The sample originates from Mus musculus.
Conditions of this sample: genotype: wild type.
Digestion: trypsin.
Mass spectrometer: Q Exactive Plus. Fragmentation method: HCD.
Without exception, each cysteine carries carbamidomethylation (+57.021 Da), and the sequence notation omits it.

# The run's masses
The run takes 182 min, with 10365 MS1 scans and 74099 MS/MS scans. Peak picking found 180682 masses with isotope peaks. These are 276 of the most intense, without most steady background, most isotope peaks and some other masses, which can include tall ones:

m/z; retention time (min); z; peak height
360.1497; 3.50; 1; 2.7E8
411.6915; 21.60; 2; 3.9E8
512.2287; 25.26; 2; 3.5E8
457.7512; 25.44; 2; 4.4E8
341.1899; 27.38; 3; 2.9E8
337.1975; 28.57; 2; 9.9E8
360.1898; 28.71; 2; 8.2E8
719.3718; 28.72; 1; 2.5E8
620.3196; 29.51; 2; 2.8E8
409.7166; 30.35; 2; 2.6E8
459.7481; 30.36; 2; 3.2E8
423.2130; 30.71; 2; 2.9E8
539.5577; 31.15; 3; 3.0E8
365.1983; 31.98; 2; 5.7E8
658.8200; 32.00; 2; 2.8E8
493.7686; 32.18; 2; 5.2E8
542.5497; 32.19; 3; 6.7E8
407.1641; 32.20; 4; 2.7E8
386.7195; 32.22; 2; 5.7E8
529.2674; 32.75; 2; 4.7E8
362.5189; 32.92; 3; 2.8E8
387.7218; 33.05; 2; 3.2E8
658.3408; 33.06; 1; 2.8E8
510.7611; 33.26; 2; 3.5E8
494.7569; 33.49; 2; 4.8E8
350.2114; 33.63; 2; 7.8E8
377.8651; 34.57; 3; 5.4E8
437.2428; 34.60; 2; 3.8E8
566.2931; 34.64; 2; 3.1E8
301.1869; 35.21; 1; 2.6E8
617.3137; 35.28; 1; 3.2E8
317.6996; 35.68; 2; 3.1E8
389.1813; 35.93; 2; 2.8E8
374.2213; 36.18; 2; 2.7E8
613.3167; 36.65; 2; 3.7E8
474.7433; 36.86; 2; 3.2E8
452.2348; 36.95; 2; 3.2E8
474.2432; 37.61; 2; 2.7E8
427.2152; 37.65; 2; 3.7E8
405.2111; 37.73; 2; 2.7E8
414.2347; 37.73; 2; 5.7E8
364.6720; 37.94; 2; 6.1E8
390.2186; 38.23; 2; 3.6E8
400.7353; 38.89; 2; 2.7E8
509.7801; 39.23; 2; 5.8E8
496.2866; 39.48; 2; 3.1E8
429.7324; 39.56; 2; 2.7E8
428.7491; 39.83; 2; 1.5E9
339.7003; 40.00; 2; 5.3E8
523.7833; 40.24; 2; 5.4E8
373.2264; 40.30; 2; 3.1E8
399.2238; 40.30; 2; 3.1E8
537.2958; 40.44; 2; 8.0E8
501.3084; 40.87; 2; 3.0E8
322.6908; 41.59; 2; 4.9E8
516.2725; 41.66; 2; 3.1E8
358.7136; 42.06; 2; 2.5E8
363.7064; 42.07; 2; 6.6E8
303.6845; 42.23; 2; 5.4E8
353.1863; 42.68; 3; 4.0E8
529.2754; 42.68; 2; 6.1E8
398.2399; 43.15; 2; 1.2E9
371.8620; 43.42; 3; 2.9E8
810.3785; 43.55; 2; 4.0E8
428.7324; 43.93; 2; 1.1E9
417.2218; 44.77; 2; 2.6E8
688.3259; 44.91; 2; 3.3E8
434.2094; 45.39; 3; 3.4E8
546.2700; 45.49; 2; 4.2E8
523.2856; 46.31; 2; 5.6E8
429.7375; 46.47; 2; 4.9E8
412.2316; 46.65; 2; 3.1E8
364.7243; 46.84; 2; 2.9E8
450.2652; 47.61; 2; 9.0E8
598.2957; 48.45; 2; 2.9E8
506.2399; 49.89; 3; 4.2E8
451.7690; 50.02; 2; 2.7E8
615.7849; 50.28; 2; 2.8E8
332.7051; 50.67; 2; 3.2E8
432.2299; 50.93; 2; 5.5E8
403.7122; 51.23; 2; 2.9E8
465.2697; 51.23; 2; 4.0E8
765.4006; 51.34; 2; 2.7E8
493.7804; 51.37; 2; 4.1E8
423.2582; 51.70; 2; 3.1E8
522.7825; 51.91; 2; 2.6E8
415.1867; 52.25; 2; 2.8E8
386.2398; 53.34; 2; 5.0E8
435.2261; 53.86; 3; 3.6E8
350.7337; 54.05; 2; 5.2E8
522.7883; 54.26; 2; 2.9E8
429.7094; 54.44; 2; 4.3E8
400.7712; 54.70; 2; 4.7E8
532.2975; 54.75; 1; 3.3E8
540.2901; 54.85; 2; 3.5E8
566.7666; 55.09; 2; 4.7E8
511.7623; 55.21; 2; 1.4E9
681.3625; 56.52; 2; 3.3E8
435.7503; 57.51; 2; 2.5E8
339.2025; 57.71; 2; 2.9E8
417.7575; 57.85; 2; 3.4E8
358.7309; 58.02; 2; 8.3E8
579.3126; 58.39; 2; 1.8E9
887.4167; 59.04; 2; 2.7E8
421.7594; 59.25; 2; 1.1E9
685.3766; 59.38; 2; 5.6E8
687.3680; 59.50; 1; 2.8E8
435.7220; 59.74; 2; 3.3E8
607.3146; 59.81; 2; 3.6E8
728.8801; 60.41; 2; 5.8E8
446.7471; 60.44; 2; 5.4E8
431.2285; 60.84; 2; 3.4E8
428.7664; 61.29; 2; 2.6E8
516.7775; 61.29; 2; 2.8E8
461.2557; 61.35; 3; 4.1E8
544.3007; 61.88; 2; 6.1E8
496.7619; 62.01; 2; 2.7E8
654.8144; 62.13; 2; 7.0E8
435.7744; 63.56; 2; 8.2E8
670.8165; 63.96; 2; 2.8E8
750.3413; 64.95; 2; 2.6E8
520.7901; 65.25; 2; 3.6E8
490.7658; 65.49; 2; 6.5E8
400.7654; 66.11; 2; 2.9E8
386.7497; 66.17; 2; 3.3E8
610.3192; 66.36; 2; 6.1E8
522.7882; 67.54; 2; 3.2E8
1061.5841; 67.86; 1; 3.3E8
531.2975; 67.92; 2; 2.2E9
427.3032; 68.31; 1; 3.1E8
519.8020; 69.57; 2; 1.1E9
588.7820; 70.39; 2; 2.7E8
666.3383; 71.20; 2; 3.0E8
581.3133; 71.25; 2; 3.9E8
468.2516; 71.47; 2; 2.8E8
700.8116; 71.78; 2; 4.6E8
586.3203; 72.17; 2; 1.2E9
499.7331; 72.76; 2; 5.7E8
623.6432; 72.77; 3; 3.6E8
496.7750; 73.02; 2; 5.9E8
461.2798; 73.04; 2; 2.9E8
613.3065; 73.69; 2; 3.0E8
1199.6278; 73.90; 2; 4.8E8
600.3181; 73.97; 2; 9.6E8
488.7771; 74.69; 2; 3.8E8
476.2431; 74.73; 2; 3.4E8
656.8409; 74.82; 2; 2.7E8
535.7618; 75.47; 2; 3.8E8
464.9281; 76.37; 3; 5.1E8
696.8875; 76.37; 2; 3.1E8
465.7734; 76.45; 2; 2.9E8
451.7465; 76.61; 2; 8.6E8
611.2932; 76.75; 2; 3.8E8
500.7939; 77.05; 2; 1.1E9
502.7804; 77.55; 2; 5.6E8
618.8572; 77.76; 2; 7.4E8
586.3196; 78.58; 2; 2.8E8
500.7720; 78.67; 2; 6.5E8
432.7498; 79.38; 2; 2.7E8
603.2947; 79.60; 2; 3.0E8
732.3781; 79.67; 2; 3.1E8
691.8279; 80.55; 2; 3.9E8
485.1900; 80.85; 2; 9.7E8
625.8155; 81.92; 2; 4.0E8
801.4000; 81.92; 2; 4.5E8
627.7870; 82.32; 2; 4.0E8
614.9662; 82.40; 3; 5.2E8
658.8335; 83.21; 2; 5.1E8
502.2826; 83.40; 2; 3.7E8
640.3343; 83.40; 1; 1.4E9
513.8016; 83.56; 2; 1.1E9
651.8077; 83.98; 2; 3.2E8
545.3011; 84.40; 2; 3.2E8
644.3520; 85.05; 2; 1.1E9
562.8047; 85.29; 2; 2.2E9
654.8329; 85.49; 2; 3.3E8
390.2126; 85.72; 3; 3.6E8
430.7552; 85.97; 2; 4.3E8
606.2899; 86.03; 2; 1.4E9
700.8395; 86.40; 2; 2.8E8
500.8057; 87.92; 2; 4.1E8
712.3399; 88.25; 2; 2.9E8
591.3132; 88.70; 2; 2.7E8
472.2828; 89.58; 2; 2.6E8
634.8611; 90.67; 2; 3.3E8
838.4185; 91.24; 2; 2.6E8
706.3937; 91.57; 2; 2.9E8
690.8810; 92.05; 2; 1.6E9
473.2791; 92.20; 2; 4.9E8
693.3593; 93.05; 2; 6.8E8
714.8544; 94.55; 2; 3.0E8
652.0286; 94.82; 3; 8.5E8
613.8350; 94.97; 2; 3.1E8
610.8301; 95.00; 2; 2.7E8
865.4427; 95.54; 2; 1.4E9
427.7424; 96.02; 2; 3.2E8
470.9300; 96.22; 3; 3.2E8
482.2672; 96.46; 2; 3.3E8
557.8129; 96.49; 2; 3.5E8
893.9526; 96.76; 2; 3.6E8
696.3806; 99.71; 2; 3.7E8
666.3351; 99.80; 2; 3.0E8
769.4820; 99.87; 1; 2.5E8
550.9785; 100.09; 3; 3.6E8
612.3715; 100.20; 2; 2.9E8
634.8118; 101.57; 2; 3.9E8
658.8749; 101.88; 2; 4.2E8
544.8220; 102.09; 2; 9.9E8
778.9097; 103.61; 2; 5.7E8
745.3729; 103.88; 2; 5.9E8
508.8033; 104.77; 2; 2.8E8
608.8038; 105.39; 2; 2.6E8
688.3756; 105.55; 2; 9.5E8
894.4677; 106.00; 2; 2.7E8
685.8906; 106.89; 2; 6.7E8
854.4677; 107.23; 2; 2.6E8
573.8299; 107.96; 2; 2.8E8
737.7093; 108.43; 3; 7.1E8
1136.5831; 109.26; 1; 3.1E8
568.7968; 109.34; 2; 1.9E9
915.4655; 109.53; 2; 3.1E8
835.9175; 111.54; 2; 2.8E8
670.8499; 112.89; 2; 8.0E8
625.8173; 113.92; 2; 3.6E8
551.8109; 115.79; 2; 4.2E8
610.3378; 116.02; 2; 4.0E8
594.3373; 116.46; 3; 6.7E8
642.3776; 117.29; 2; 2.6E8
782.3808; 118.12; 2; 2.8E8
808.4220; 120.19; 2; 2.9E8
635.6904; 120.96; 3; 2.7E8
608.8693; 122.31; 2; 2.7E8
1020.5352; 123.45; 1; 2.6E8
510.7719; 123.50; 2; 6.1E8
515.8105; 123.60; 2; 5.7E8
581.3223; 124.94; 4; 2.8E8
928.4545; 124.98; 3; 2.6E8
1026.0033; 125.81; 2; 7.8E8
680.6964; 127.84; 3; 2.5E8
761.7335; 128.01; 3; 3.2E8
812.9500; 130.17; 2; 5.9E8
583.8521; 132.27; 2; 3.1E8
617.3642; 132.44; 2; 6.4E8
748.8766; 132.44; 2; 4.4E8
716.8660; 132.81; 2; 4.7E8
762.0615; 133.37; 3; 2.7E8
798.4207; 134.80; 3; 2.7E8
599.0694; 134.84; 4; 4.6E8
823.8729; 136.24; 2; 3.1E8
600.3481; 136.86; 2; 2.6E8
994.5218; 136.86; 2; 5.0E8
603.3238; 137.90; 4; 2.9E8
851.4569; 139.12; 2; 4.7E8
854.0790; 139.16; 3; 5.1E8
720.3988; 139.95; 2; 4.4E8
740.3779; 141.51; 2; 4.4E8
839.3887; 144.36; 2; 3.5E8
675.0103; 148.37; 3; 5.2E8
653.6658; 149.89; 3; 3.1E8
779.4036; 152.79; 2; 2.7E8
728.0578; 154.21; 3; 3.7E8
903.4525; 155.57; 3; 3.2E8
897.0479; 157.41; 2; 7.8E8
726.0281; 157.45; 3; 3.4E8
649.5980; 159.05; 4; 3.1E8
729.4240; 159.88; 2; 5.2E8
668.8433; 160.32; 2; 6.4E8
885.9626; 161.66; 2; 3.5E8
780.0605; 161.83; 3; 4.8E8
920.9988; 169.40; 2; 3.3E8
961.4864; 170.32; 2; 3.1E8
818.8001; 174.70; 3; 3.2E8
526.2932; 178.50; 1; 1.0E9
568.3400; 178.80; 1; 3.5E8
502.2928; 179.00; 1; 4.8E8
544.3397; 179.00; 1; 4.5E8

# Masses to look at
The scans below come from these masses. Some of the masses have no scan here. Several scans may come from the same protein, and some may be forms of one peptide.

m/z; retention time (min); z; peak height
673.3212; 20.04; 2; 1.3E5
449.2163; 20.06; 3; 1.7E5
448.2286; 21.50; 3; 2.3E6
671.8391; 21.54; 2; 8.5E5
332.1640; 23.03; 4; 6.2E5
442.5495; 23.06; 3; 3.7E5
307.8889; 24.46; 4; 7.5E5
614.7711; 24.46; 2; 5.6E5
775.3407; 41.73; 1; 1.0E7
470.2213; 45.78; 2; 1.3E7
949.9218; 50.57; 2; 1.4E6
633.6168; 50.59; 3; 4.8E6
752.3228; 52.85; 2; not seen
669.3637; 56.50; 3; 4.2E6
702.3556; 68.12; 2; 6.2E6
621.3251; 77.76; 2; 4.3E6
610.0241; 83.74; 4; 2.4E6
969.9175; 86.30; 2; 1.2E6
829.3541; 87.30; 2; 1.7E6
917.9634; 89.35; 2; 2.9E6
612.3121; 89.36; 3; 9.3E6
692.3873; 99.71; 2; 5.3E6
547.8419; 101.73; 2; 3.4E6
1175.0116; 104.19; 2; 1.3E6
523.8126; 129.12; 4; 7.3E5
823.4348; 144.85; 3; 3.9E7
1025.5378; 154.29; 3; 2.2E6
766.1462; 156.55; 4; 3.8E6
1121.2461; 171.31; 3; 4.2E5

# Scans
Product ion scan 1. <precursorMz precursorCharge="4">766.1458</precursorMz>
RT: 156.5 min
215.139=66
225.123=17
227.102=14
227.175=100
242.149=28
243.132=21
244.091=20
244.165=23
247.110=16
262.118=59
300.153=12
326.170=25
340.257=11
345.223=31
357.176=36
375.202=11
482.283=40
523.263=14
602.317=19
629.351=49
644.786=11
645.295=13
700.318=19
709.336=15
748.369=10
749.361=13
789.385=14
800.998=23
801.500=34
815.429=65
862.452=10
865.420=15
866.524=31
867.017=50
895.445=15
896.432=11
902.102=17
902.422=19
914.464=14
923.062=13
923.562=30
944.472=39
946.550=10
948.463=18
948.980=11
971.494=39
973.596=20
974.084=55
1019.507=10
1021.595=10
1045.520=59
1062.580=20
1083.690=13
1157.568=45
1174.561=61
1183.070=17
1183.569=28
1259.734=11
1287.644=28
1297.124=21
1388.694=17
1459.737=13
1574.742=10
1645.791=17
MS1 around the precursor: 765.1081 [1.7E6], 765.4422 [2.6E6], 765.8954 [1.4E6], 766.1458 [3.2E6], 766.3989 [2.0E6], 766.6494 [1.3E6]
Candidates:
- ILLQDLSSSAHHLAN[+0.9840]ATLETEWFHGLR as its M+1 isotope	90%
Interpreted peaks: 227.175 is b2; 300.153 is internal LAN[+0.9840]; 340.257 is b3; 345.223 is y3; 357.176 is internal LQD; 482.283 is y4; 523.263 is y8^2; 629.351 is y5; 815.429 is y6; 944.472 is y7; 948.463 is y16^2; 1045.520 is y8; 1174.561 is y9; 1183.070 is y21^2; 1183.569 is y21^2 M+1; 1287.644 is y10; 1297.124 is y23^2; 1388.694 is y11; 1459.737 is y12; 1574.742 is y13; 1645.791 is y14

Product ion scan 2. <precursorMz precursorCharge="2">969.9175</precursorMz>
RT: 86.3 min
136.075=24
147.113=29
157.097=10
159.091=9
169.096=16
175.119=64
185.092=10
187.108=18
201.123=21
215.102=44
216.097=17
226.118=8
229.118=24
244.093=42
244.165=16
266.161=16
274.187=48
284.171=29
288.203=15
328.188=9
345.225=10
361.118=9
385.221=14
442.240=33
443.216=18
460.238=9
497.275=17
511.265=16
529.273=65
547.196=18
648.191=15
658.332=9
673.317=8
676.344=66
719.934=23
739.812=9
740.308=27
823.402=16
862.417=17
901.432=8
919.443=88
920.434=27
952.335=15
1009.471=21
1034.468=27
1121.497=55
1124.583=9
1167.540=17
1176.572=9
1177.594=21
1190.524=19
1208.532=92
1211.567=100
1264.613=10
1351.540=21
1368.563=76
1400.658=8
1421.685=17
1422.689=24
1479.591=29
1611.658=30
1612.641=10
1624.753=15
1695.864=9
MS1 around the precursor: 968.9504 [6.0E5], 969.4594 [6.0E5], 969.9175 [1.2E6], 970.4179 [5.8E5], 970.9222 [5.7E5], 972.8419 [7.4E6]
Candidates:
- VDIDQCSSDGWFSGTHK	99%
Interpreted peaks: 147.113 is y1; 159.091 is imm W; 187.108 is a2; 201.123 is internal DI-28; 215.102 is b2; 216.097 is internal DQ-28; 229.118 is internal DI; 244.093 is internal DQ; 266.161 is y2-18; 284.171 is y2; 328.188 is b3; 385.221 is y3; 442.240 is y4; 443.216 is b4; 511.265 is y5-18; 529.273 is y5; 658.332 is y6-18; 676.344 is y6; 739.812 is y13-18^2; 740.308 is y13-17^2; 862.417 is y7; 901.432 is y8-18; 919.443 is y8; 1034.468 is y9; 1121.497 is y10; 1190.524 is y11-18; 1208.532 is y11; 1351.540 is y12-17; 1368.563 is y12; 1479.591 is b13-18; 1611.658 is y14

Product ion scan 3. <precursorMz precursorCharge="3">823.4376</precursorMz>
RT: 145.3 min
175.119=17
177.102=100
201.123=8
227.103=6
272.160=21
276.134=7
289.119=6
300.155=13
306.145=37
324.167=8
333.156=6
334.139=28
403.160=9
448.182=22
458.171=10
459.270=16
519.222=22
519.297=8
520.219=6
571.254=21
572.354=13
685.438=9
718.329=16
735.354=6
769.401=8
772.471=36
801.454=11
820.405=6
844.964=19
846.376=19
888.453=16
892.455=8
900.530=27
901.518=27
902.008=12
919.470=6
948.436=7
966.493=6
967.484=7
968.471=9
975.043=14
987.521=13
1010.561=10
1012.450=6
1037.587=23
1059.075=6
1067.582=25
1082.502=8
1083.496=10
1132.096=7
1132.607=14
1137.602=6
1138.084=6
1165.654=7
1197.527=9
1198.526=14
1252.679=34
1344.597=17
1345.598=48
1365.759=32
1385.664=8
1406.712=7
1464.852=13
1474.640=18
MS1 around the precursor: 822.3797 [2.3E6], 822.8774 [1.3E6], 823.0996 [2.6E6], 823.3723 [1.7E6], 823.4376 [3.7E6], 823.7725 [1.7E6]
Candidates:
- VEMRMAVIREHLGLSWAELAR as its M+1 isotope	45%
Interpreted peaks: 175.119 is y1; 201.123 is a2; 718.329 is b6; 769.401 is y13^2; 902.008 is y16-18^2; 1138.084 is b20-18^2; 1252.679 is y11

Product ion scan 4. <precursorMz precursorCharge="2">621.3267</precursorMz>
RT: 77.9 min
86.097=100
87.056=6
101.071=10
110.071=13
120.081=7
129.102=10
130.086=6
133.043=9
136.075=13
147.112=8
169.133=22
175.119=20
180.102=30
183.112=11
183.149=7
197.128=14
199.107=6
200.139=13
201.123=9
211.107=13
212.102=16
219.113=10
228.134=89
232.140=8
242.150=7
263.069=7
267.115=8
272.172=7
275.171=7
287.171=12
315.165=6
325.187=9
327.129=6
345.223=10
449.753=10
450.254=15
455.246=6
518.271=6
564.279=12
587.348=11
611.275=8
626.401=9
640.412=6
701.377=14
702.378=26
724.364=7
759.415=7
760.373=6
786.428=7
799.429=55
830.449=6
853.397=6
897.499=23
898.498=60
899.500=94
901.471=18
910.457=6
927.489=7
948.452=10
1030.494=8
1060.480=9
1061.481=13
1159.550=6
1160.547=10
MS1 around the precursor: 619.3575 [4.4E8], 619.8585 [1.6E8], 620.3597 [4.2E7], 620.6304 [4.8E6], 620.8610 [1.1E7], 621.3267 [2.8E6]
Candidates:
- GSGLQPDLIEGR	98%
Interpreted peaks: 86.097 is imm L/I; 101.071 is imm Q; 175.119 is y1; 232.140 is y2; 287.171 is a4; 315.165 is b4; 455.246 is y8-18^2; 587.348 is y5; 702.378 is y6; 799.429 is y7; 910.457 is y8-17; 927.489 is y8

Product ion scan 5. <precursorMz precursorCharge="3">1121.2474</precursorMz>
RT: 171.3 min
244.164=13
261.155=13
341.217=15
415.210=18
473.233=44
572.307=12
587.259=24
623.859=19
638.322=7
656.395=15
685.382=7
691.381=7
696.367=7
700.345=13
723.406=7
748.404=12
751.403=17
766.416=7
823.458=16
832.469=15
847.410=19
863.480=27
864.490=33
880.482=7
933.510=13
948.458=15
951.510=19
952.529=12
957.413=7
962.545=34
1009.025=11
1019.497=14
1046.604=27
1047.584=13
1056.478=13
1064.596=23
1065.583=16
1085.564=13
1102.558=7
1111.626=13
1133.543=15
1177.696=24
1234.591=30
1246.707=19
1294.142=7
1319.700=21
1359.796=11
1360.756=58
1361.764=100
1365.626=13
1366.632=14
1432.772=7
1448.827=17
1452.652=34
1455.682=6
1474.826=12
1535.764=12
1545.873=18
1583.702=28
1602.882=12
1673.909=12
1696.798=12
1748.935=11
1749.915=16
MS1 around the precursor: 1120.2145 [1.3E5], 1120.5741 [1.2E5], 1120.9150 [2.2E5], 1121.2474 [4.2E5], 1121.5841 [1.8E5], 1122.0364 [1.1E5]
Candidates:
- AVTTQHLLSIISLANTLMSMTNATFIGDHMK as its M+2 isotope	99%
Interpreted peaks: 244.164 is a3; 415.210 is y3; 587.259 is y5; 623.859 is b12-18^2; 638.322 is b6; 700.345 is y6; 751.403 is b7; 823.458 is b16-18^2; 832.469 is b16^2; 847.410 is y7; 864.490 is b8; 933.510 is b9-18; 948.458 is y8; 951.510 is b9; 1019.497 is y9; 1046.604 is b10-18; 1047.584 is b10-17; 1064.596 is b10; 1133.543 is y10; 1177.696 is b11; 1234.591 is y11; 1246.707 is b12-18; 1359.796 is b13-18; 1365.626 is y12; 1366.632 is y12 M+1; 1448.827 is b14; 1452.652 is y13; 1535.764 is y28-18^2; 1545.873 is b15-17; 1583.702 is y14; 1696.798 is y15

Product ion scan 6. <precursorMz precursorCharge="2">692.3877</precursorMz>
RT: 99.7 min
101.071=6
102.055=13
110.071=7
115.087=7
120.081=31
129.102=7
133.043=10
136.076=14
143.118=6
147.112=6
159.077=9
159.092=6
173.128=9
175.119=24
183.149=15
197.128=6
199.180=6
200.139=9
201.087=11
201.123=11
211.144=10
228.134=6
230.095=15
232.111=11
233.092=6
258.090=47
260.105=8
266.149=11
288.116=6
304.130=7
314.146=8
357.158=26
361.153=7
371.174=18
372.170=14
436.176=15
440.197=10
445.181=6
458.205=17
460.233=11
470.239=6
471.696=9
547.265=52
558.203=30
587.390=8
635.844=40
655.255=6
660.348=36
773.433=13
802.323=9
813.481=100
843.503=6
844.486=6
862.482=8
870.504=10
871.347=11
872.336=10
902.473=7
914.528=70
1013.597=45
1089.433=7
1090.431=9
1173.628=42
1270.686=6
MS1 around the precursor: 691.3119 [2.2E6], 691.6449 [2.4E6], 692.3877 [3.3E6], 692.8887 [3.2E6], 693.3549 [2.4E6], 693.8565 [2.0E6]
Candidates:
- IPCVTPETVVIR	99%
Interpreted peaks: 102.055 is imm E; 133.043 is imm C(cam); 175.119 is y1; 183.149 is a2; 211.144 is b2; 357.158 is internal PCV; 361.153 is internal CVT; 371.174 is b3; 458.205 is internal PCVT; 470.239 is b4; 587.390 is y5; 635.844 is y11^2; 813.481 is y7; 914.528 is y8; 1013.597 is y9; 1173.628 is y10; 1270.686 is y11

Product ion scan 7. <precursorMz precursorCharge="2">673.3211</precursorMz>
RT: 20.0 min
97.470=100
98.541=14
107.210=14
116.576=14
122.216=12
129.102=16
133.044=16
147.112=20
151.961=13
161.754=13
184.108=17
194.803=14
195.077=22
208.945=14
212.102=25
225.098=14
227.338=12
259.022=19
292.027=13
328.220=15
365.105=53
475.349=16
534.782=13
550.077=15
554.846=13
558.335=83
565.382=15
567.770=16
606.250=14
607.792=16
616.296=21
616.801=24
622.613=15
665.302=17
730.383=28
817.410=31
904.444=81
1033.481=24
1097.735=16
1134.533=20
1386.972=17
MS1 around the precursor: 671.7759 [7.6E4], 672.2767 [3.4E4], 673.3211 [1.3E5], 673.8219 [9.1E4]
Candidates:
- NPTESSGN[+0.9840]TGRPK	98%
Interpreted peaks: 129.102 is y1-18; 147.112 is y1; 184.108 is a2; 195.077 is b2-17; 212.102 is b2; 558.335 is y5; 567.770 is y11^2; 616.296 is y12^2; 616.801 is y12^2 M+1; 730.383 is y7; 817.410 is y8; 904.444 is y9; 1033.481 is y10; 1134.533 is y11

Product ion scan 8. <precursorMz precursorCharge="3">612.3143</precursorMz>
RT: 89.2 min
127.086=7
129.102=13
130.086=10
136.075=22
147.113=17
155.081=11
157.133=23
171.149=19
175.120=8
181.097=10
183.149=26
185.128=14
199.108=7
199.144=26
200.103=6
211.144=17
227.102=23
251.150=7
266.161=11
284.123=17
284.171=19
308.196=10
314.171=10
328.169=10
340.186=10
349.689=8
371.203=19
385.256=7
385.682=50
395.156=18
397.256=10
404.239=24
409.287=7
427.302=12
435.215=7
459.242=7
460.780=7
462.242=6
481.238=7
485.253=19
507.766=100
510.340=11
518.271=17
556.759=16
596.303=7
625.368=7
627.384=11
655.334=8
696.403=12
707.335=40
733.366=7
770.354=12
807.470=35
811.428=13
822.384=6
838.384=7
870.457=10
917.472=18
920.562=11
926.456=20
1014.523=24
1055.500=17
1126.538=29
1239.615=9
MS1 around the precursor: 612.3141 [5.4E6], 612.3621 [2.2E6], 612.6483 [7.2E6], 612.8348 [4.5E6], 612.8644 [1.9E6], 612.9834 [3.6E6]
Candidates:
- LAQGPELAEDDADLLHK	90%
Interpreted peaks: 129.102 is y1-18; 130.086 is y1-17; 147.113 is y1; 157.133 is a2; 185.128 is b2; 266.161 is y2-18; 284.123 is internal GPE; 284.171 is y2; 314.171 is internal ELA; 340.186 is internal PEL; 397.256 is y3; 510.340 is y4; 596.303 is b6; 625.368 is y5; 696.403 is y6; 733.366 is y13^2; 811.428 is y7; 926.456 is y8; 1055.500 is y9; 1126.538 is y10; 1239.615 is y11

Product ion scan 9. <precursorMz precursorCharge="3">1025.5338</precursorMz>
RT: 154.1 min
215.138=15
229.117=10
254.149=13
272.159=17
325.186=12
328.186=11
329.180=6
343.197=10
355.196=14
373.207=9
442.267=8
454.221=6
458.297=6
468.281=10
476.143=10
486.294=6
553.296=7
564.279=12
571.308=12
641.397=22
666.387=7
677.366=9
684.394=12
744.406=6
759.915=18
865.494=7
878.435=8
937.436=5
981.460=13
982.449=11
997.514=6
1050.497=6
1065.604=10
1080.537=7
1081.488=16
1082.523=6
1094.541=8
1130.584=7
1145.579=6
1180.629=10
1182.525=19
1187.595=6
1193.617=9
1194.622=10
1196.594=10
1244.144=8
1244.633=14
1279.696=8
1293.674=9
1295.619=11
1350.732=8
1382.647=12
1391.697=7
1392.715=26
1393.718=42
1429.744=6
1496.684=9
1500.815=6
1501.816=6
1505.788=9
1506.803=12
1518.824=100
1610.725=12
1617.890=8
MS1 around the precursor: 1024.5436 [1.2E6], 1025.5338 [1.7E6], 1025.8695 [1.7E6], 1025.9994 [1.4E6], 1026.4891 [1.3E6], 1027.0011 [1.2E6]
Candidates:
- GITAVEILNACDEAVPAAVDSLSHPAVNLK	90%
Interpreted peaks: 215.138 is internal IT; 229.117 is internal VE; 254.149 is b3-18; 272.159 is b3; 325.186 is b4-18; 343.197 is b4; 442.267 is b5; 476.143 is internal ACDE; 553.296 is b6-18; 571.308 is b6; 641.397 is y6; 666.387 is b7-18; 684.394 is b7; 759.915 is y15^2; 865.494 is y8; 1065.604 is y10; 1082.523 is y21^2; 1180.629 is y11; 1187.595 is y23-17^2; 1244.144 is y24-17^2; 1279.696 is y12; 1350.732 is y13; 1393.718 is y27-17^2; 1500.815 is y15-18; 1501.816 is y15-17; 1518.824 is y15; 1617.890 is y16

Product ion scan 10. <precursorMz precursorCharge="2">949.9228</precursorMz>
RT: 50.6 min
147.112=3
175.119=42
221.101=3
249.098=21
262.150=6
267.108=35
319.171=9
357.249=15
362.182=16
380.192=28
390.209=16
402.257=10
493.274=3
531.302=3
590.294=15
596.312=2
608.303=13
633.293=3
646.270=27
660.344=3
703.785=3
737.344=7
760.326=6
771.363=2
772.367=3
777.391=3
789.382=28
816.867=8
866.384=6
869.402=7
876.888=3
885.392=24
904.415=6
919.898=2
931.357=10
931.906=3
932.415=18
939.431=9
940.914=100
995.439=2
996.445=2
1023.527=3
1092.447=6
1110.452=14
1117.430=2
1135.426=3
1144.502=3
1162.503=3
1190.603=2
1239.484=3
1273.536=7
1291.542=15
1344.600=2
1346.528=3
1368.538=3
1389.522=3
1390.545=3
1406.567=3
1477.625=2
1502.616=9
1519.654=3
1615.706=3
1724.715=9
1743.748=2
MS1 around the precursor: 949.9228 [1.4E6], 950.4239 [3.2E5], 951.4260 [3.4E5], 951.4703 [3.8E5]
Candidates:
- EHLLDEEEDEEEARR	99%
Interpreted peaks: 175.119 is y1; 249.098 is b2-18; 267.108 is b2; 362.182 is b3-18; 380.192 is b3; 402.257 is y3; 493.274 is b4; 531.302 is y4; 590.294 is b5-18; 608.303 is b5; 646.270 is y10^2; 660.344 is y5; 703.785 is y11^2; 737.344 is b6; 760.326 is y12^2; 771.363 is y6-18; 772.367 is y6-17; 789.382 is y6; 816.867 is y13^2; 866.384 is b7; 876.888 is y14-17^2; 885.392 is y14^2; 904.415 is y7; 940.914 is precursor-18^2; 995.439 is b8; 996.445 is b8 M+1; 1092.447 is b9-18; 1110.452 is b9; 1144.502 is y9-18; 1162.503 is y9; 1239.484 is b10; 1273.536 is y10-18; 1291.542 is y10; 1368.538 is b11; 1389.522 is y11-17; 1406.567 is y11; 1502.616 is y12-17; 1519.654 is y12; 1615.706 is y13-17; 1724.715 is b14

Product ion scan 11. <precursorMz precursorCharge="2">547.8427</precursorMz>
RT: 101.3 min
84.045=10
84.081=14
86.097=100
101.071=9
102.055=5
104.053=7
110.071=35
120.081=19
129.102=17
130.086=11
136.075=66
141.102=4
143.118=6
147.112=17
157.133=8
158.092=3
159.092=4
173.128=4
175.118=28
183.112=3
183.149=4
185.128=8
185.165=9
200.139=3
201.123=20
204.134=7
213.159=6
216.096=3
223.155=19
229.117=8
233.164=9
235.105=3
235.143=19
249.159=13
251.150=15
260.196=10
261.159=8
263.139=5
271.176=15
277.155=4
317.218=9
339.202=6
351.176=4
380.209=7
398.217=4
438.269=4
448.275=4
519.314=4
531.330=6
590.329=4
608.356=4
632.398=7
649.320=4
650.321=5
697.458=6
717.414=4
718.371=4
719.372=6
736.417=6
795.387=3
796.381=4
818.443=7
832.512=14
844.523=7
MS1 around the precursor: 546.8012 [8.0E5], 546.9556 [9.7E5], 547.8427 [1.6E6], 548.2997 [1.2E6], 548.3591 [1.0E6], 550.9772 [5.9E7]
Candidates:
- HLFPIQVIK	90%
Interpreted peaks: 84.045 is imm Q-17; 84.081 is imm K-17; 86.097 is imm L/I; 101.071 is imm Q; 110.071 is imm H; 120.081 is imm F; 129.102 is y1-18; 130.086 is y1-17; 147.112 is y1; 223.155 is a2; 251.150 is b2; 260.196 is y2; 339.202 is internal PIQ; 380.209 is b3-18; 398.217 is b3; 438.269 is internal PIQV; 608.356 is b5; 697.458 is y6; 736.417 is b6; 844.523 is y7
Another precursor seems to contribute: VYSILASTLK/2 at m/z 547.83, with 263.139 is b2; 448.275 is y4; 519.314 is y5; 632.398 is y6; 832.512 is y8

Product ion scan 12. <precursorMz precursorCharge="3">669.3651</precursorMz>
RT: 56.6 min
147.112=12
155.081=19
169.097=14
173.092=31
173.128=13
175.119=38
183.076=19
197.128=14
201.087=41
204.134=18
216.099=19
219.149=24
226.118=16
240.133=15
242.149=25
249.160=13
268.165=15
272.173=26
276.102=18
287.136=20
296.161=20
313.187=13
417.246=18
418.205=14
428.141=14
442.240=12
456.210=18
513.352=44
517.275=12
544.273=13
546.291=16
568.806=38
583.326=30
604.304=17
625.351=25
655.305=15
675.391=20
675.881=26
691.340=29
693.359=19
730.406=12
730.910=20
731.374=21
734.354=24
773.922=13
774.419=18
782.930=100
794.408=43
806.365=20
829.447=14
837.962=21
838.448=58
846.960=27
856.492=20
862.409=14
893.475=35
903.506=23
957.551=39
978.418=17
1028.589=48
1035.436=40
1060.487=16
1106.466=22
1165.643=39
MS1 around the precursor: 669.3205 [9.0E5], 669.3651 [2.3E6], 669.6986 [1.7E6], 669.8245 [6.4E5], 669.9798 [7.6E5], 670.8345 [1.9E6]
Candidates:
- EALQSQALHATSQQPLRK	99%
Interpreted peaks: 147.112 is y1; 173.092 is a2; 183.076 is b2-18; 201.087 is b2; 216.099 is internal QS; 226.118 is internal QP; 242.149 is internal LQ; 287.136 is internal SQA; 296.161 is b3-18; 313.187 is internal ALQ; 513.352 is y4; 583.326 is y10^2; 675.391 is y12^2; 730.406 is y13-18^2; 730.910 is y13-17^2; 773.922 is y14-18^2; 774.419 is y14-17^2; 782.930 is y14^2; 837.962 is y15-18^2; 838.448 is y15-17^2; 846.960 is y15^2; 856.492 is y7; 903.506 is y16^2; 957.551 is y8; 1028.589 is y9; 1165.643 is y10

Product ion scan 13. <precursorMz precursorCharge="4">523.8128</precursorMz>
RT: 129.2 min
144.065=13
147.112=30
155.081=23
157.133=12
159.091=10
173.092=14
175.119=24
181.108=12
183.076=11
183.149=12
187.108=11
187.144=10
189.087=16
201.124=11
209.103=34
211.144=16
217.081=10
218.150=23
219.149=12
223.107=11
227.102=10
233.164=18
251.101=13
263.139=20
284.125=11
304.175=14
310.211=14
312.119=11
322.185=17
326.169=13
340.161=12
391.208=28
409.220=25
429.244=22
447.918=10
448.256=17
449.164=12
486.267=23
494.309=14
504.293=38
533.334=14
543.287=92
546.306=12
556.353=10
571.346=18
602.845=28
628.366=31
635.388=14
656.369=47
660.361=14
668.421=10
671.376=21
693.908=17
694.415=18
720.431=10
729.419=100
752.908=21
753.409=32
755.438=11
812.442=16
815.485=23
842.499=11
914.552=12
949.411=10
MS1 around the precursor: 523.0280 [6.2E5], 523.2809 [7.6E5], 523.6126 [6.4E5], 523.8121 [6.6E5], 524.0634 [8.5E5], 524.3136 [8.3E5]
Candidates:
- HALSLIATARPPAFITTIAK	90%
Interpreted peaks: 147.112 is y1; 181.108 is a2; 201.124 is y2-17; 209.103 is b2; 218.150 is y2; 304.175 is b3-18; 322.185 is b3; 391.208 is b4-18; 409.220 is b4; 504.293 is b5-18; 533.334 is y5; 635.388 is b6; 693.908 is y13^2; 694.415 is y13^2 M+1; 720.431 is y14-18^2; 729.419 is y14^2; 842.499 is y16^2

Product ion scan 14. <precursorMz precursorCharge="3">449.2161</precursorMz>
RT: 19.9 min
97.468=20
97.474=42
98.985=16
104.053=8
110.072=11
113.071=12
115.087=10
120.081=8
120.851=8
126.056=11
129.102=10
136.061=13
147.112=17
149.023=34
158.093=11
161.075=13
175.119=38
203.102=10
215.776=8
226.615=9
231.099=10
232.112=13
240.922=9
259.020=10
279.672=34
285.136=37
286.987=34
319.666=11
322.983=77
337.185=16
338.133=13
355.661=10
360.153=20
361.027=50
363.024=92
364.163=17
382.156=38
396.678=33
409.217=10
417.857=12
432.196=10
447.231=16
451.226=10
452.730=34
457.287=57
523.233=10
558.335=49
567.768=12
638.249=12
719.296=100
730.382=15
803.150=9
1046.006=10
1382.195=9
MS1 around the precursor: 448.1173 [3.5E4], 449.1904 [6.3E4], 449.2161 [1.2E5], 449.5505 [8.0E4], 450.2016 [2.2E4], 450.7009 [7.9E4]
Same neutral mass as scan 7, at another charge and at about the same time. Recurring here: scan 7's y1, y5, y7 and y11^2.
Candidates:
- NPTESSGN[+0.9840]TGRPK	99%
Interpreted peaks: 129.102 is y1-18; 147.112 is y1; 279.672 is y5^2; 337.185 is y6^2; 409.217 is y8^2; 452.730 is y9^2; 457.287 is y4; 558.335 is y5; 567.768 is y11^2; 730.382 is y7

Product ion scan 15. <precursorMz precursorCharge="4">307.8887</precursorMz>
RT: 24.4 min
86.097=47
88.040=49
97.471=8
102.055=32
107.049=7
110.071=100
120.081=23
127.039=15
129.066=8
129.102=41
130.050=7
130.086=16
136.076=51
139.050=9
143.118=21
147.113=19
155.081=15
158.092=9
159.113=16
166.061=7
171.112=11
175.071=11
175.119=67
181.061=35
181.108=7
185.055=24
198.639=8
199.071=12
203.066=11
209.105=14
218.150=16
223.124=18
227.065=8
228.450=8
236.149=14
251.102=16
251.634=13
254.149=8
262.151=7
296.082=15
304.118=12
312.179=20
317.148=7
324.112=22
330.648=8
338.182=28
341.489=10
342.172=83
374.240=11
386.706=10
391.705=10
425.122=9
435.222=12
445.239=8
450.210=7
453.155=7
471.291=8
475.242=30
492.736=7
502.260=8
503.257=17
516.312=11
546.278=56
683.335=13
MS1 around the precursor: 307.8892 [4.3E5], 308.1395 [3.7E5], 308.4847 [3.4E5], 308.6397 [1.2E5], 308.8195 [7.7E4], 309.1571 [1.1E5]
Candidates:
- EDDSVHAYHR	99%
Interpreted peaks: 88.040 is imm D; 102.055 is a1; 110.071 is imm H; 136.076 is imm Y; 158.092 is y1-17; 175.071 is internal DS-28; 175.119 is y1; 181.108 is internal HA-28; 185.055 is internal DS-18; 203.066 is internal DS; 209.105 is internal HA; 227.065 is b2-18; 228.450 is y5^3; 312.179 is y2; 342.172 is y5^2; 391.705 is y6^2; 435.222 is y7^2; 475.242 is y3; 492.736 is y8^2; 546.278 is y4; 683.335 is y5

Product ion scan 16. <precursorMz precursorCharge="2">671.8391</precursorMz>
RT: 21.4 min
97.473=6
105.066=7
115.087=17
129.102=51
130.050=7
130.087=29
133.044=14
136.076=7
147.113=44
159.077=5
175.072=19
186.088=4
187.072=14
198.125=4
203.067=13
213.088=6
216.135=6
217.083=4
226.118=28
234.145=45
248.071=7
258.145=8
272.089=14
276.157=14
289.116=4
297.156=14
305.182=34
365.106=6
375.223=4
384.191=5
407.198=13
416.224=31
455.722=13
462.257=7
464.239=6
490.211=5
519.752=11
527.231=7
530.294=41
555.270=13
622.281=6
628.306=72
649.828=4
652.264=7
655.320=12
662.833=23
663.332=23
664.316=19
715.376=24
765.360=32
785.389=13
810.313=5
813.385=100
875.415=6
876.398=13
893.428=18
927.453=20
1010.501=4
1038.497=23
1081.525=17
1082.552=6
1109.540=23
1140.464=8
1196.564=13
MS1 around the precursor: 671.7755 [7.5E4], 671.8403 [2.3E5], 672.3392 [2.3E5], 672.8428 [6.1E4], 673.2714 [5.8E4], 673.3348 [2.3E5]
Candidates:
- STARPN[+0.9840]GQPQASK	99%
Interpreted peaks: 129.102 is y1-18; 130.087 is y1-17; 147.113 is y1; 159.077 is internal AS; 186.088 is internal GQ; 198.125 is internal QP-28; 213.088 is internal PN[+0.9840]; 216.135 is y2-18; 226.118 is internal QP; 234.145 is y2; 297.156 is internal PQA; 305.182 is y3; 384.191 is internal PQAS; 407.198 is b8^2; 416.224 is b4; 455.722 is b9^2; 519.752 is b10^2; 530.294 is y5; 555.270 is b11^2; 628.306 is b6; 662.833 is precursor-18^2; 663.332 is precursor-17^2; 715.376 is y7; 785.389 is a8; 813.385 is b8; 927.453 is y9; 1010.501 is a10; 1038.497 is b10; 1109.540 is b11; 1196.564 is b12

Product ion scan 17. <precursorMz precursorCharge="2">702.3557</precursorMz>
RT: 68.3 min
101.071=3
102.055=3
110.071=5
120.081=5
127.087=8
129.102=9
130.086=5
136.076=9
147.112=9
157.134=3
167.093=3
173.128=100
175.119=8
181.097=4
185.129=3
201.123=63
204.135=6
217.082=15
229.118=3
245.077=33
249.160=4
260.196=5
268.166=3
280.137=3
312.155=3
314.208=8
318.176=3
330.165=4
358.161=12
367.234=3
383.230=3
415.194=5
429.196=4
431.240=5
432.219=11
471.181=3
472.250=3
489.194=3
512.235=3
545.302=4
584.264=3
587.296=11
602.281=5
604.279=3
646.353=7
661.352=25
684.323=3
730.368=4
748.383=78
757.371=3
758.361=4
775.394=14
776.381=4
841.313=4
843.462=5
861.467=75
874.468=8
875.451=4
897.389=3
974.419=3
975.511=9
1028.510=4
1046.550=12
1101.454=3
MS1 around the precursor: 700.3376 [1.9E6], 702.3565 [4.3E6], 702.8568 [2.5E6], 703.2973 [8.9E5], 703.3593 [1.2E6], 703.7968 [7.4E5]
Candidates:
- DEIATVETINNGK	99%
Interpreted peaks: 102.055 is imm E; 129.102 is y1-18; 130.086 is y1-17; 147.112 is y1; 204.135 is y2; 217.082 is a2; 245.077 is b2; 318.176 is y3; 330.165 is a3; 358.161 is b3; 415.194 is y4-17; 429.196 is b4; 432.219 is y4; 512.235 is b5-18; 545.302 is y5; 646.353 is y6; 758.361 is b7; 775.394 is y7; 874.468 is y8; 975.511 is y9; 1046.550 is y10

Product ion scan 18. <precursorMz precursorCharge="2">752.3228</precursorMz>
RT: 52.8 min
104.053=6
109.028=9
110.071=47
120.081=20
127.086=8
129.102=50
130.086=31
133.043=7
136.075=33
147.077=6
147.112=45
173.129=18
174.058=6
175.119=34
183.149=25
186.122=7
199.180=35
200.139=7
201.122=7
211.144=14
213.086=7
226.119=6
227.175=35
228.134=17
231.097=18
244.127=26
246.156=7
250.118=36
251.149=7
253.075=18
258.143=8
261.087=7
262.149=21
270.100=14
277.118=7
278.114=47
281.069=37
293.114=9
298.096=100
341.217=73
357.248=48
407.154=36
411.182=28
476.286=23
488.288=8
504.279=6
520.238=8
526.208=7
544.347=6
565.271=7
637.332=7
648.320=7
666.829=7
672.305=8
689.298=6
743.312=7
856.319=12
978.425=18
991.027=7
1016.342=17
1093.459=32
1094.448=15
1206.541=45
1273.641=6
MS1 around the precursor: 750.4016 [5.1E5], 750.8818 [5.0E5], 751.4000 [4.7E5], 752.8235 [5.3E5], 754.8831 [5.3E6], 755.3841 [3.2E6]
Candidates:
- CHLN[+0.9840]NSECMPIK	98%
Interpreted peaks: 104.053 is imm M; 110.071 is imm H; 129.102 is y1-18; 130.086 is y1-17; 133.043 is a1; 147.112 is y1; 270.100 is a2; 298.096 is b2; 357.248 is y3; 411.182 is b3; 488.288 is y4; 526.208 is b4; 648.320 is y5; 672.305 is y11^2; 743.312 is precursor-18^2; 856.319 is b7; 978.425 is y8; 1016.342 is b8; 1093.459 is y9; 1206.541 is y10

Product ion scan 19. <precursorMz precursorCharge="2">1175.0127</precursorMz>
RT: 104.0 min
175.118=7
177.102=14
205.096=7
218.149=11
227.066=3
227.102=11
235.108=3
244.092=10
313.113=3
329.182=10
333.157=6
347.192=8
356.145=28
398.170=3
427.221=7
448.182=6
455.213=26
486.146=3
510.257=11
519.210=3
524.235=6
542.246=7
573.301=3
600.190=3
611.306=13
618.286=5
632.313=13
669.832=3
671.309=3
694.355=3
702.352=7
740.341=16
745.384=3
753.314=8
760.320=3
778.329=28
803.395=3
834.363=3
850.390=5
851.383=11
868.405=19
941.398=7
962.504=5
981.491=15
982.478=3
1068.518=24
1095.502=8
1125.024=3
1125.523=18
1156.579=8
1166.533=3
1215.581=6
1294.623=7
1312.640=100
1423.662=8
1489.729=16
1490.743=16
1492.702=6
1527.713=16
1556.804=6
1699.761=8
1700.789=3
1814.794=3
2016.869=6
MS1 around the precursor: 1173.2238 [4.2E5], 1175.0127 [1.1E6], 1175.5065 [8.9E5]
Candidates:
- GFQDSDGDSQPFSLQETYEAK	99%
Interpreted peaks: 177.102 is a2; 205.096 is b2; 218.149 is y2; 235.108 is internal FS; 244.092 is internal QD; 329.182 is y3-18; 333.157 is b3; 347.192 is y3; 448.182 is b4; 510.257 is y4; 573.301 is internal PFSLQ; 611.306 is y5; 740.341 is y6; 850.390 is y15^2; 851.383 is y7-17; 868.405 is y7; 981.491 is y8; 1068.518 is y9; 1215.581 is y10; 1294.623 is y11-18; 1312.640 is y11; 1423.662 is y12-17; 1527.713 is y13; 1699.761 is y15; 1814.794 is y16; 2016.869 is y18

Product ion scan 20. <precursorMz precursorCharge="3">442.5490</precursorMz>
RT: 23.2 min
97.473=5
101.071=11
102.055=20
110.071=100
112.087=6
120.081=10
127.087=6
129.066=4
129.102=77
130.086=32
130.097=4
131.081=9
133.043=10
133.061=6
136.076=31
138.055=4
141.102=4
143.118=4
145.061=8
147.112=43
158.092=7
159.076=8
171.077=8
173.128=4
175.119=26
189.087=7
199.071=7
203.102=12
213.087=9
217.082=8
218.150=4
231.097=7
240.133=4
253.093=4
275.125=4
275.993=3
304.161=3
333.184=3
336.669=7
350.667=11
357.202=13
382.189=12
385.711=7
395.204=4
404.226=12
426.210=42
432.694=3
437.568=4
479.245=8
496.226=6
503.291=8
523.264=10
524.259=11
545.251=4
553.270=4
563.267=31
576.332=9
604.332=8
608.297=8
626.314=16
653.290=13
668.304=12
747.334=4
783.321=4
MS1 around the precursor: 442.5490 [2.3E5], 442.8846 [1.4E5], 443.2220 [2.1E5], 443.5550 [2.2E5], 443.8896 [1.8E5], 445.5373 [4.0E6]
Candidates:
- RGPDHHFSGSTK	99%
Interpreted peaks: 110.071 is imm H; 112.087 is imm R-17; 120.081 is imm F; 129.102 is y1-18; 130.086 is y1-17; 145.061 is internal SG; 147.112 is y1; 171.077 is internal ST-18; 189.087 is internal ST; 213.087 is internal PD; 253.093 is internal DH; 275.125 is internal HH; 350.667 is b6^2; 382.189 is y7^2; 426.210 is b4; 479.245 is y5; 496.226 is b9^2; 545.251 is b5-18; 563.267 is b5; 608.297 is y6-18; 626.314 is y6

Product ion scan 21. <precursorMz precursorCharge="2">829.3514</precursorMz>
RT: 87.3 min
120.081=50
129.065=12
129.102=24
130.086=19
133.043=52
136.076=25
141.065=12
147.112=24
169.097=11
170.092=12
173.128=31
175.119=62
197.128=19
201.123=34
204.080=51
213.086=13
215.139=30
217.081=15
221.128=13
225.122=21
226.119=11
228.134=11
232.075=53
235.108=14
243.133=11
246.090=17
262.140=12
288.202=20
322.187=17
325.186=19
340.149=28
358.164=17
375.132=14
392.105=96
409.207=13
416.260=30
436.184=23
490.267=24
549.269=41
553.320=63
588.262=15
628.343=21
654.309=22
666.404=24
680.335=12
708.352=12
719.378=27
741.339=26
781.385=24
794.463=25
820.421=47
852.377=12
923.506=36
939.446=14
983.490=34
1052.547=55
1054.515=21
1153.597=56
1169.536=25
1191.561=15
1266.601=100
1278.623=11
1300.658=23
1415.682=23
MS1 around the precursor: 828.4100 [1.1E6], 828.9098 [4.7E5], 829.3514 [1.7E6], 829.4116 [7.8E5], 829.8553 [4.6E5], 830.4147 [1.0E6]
Candidates:
- CACPDAYTGILCEK	99%
Interpreted peaks: 129.102 is y1-18; 130.086 is y1-17; 133.043 is a1; 136.076 is imm Y; 147.112 is y1; 204.080 is a2; 232.075 is b2; 392.105 is b3; 436.184 is y3; 549.269 is y4; 719.378 is y6; 820.421 is y7; 983.490 is y8; 1054.515 is y9; 1266.601 is y11
Another precursor seems to contribute: ELDFTEEQIHQIR/2 at m/z 829.41, with 175.119 is y1; 243.133 is b2; 288.202 is y2; 416.260 is y3; 553.320 is y4; 666.404 is y5; 794.463 is y6; 923.506 is y7; 1052.547 is y8; 1153.597 is y9; 1300.658 is y10; 1415.682 is y11

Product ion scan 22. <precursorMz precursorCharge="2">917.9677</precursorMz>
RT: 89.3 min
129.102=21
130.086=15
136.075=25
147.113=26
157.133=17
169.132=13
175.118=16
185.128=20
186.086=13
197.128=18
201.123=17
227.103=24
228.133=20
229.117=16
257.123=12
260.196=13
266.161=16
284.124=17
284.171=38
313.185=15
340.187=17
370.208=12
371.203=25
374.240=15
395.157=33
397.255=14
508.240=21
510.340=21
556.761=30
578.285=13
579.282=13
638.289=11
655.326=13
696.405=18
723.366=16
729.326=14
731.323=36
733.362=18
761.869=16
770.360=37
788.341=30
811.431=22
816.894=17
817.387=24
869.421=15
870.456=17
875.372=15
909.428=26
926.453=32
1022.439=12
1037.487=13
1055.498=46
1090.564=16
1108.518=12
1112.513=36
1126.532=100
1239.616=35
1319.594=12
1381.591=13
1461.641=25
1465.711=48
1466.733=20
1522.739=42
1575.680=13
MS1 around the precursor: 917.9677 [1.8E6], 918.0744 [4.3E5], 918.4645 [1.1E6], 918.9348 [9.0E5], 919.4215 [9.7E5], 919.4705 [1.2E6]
The same neutral mass as scan 8, at another charge and at about the same time. Shared peaks include that scan's y4, y6, y7, y8, y9, y10, y11 and y13^2.
Candidates:
- LAQGPELAEDDADLLHK	90%
Interpreted peaks: 129.102 is y1-18; 130.086 is y1-17; 147.113 is y1; 157.133 is a2; 185.128 is b2; 186.086 is internal QG; 201.123 is internal DL-28; 227.103 is internal PE; 229.117 is internal DL; 257.123 is internal AQG; 266.161 is y2-18; 284.124 is internal GPE; 284.171 is y2; 313.185 is b3; 340.187 is internal PEL; 370.208 is b4; 397.255 is y3; 510.340 is y4; 578.285 is b6-18; 579.282 is b6-17; 696.405 is y6; 733.362 is y13^2; 761.869 is y14^2; 811.431 is y7; 816.894 is y15-18^2; 817.387 is y15-17^2; 909.428 is y8-17; 926.453 is y8; 1037.487 is y9-18; 1055.498 is y9; 1108.518 is y10-18; 1126.532 is y10; 1239.616 is y11; 1465.711 is y13; 1522.739 is y14

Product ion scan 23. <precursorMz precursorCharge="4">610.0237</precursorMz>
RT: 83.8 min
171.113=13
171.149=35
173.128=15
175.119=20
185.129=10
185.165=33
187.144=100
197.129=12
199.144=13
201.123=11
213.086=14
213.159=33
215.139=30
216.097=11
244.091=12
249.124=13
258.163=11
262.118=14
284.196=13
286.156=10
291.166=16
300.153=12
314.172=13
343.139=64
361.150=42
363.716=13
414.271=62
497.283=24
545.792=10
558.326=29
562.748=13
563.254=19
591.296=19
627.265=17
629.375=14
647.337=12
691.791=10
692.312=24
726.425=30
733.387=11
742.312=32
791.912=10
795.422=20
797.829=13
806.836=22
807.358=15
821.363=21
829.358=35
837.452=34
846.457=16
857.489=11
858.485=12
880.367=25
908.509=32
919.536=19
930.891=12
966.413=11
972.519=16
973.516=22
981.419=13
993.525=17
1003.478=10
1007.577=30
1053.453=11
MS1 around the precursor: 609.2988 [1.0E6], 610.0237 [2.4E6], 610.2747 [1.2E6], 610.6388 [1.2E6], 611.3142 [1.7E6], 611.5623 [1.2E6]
Candidates:
- TLFNTTFETEEASHHEECVR	99%
Interpreted peaks: 175.119 is y1; 187.144 is a2; 197.129 is b2-18; 215.139 is b2; 562.748 is y9^2; 563.254 is y4; 627.265 is y10^2; 691.791 is y11^2; 742.312 is y12^2; 797.829 is y13-18^2; 806.836 is y13^2; 829.358 is y6; 880.367 is y14^2; 930.891 is y15^2; 966.413 is y7; 981.419 is y16^2; 1053.453 is y8

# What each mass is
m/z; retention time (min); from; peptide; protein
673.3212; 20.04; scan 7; NPTESSGN[+0.9840]TGRPK; Gpr158
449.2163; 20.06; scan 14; NPTESSGN[+0.9840]TGRPK; Gpr158
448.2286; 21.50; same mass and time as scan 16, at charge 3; STARPN[+0.9840]GQPQASK; Rab5b
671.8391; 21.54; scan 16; STARPN[+0.9840]GQPQASK; Rab5b
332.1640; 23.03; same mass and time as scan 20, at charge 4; RGPDHHFSGSTK; Gpr158
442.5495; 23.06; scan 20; RGPDHHFSGSTK; Gpr158
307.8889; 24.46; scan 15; EDDSVHAYHR; Endog
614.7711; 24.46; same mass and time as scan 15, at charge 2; EDDSVHAYHR; Endog
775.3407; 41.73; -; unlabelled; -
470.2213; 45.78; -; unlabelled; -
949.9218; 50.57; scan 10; EHLLDEEEDEEEARR; Wdr7
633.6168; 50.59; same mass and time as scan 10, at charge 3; EHLLDEEEDEEEARR; Wdr7
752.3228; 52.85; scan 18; CHLN[+0.9840]NSECMPIK; Gpr158
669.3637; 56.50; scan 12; EALQSQALHATSQQPLRK; Septin8
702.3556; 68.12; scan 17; DEIATVETINNGK; Aldh9a1
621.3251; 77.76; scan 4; GSGLQPDLIEGR; Ank1
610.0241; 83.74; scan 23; TLFNTTFETEEASHHEECVR; Septin8
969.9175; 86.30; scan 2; VDIDQCSSDGWFSGTHK; Gpr158
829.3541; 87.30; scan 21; CACPDAYTGILCEK; Ntng1
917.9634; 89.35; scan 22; LAQGPELAEDDADLLHK; Wasf1
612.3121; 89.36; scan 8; LAQGPELAEDDADLLHK; Wasf1
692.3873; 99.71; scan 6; IPCVTPETVVIR; Ank1
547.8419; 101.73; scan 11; HLFPIQVIK; Wdr7
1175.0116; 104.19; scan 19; GFQDSDGDSQPFSLQETYEAK; Septin8
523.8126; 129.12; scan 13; HALSLIATARPPAFITTIAK; Wdr7
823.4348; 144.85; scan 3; VEMRMAVIREHLGLSWAELAR as its M+1 isotope (only a guess); Ank1, if the peptide is right
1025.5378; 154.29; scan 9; GITAVEILNACDEAVPAAVDSLSHPAVNLK; Wdr7
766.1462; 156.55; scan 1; ILLQDLSSSAHHLAN[+0.9840]ATLETEWFHGLR as its M+1 isotope; Gpr158
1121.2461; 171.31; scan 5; AVTTQHLLSIISLANTLMSMTNATFIGDHMK as its M+2 isotope; Wdr7

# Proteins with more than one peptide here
- Scans 1, 2, 7, 14, 18 and 20: 5 peptides of Metabotropic glycine receptor (Gpr158, Q8C419). These scans cover residues 201-227, 313-341, 372-383 and 791-803 of its 1200 residues.
- Scans 4 and 6: 2 peptides of Ankyrin-1 (Ank1, Q02357). These scans cover residues 858-869 and 1835-1846 of its 1862 residues. Scan 3 may belong here too.
- Scans 5, 9, 10, 11 and 13: 5 peptides of WD repeat-containing protein 7 (Wdr7, Q920I9). These scans cover residues 559-567, 600-629, 756-770, 885-915 and 1256-1275 of its 1489 residues.
- Scans 12, 19 and 23: 3 peptides of Septin-8 (Septin8, Q8CHH9). These scans cover residues 63-82, 309-329 and 406-423 of its 429 residues.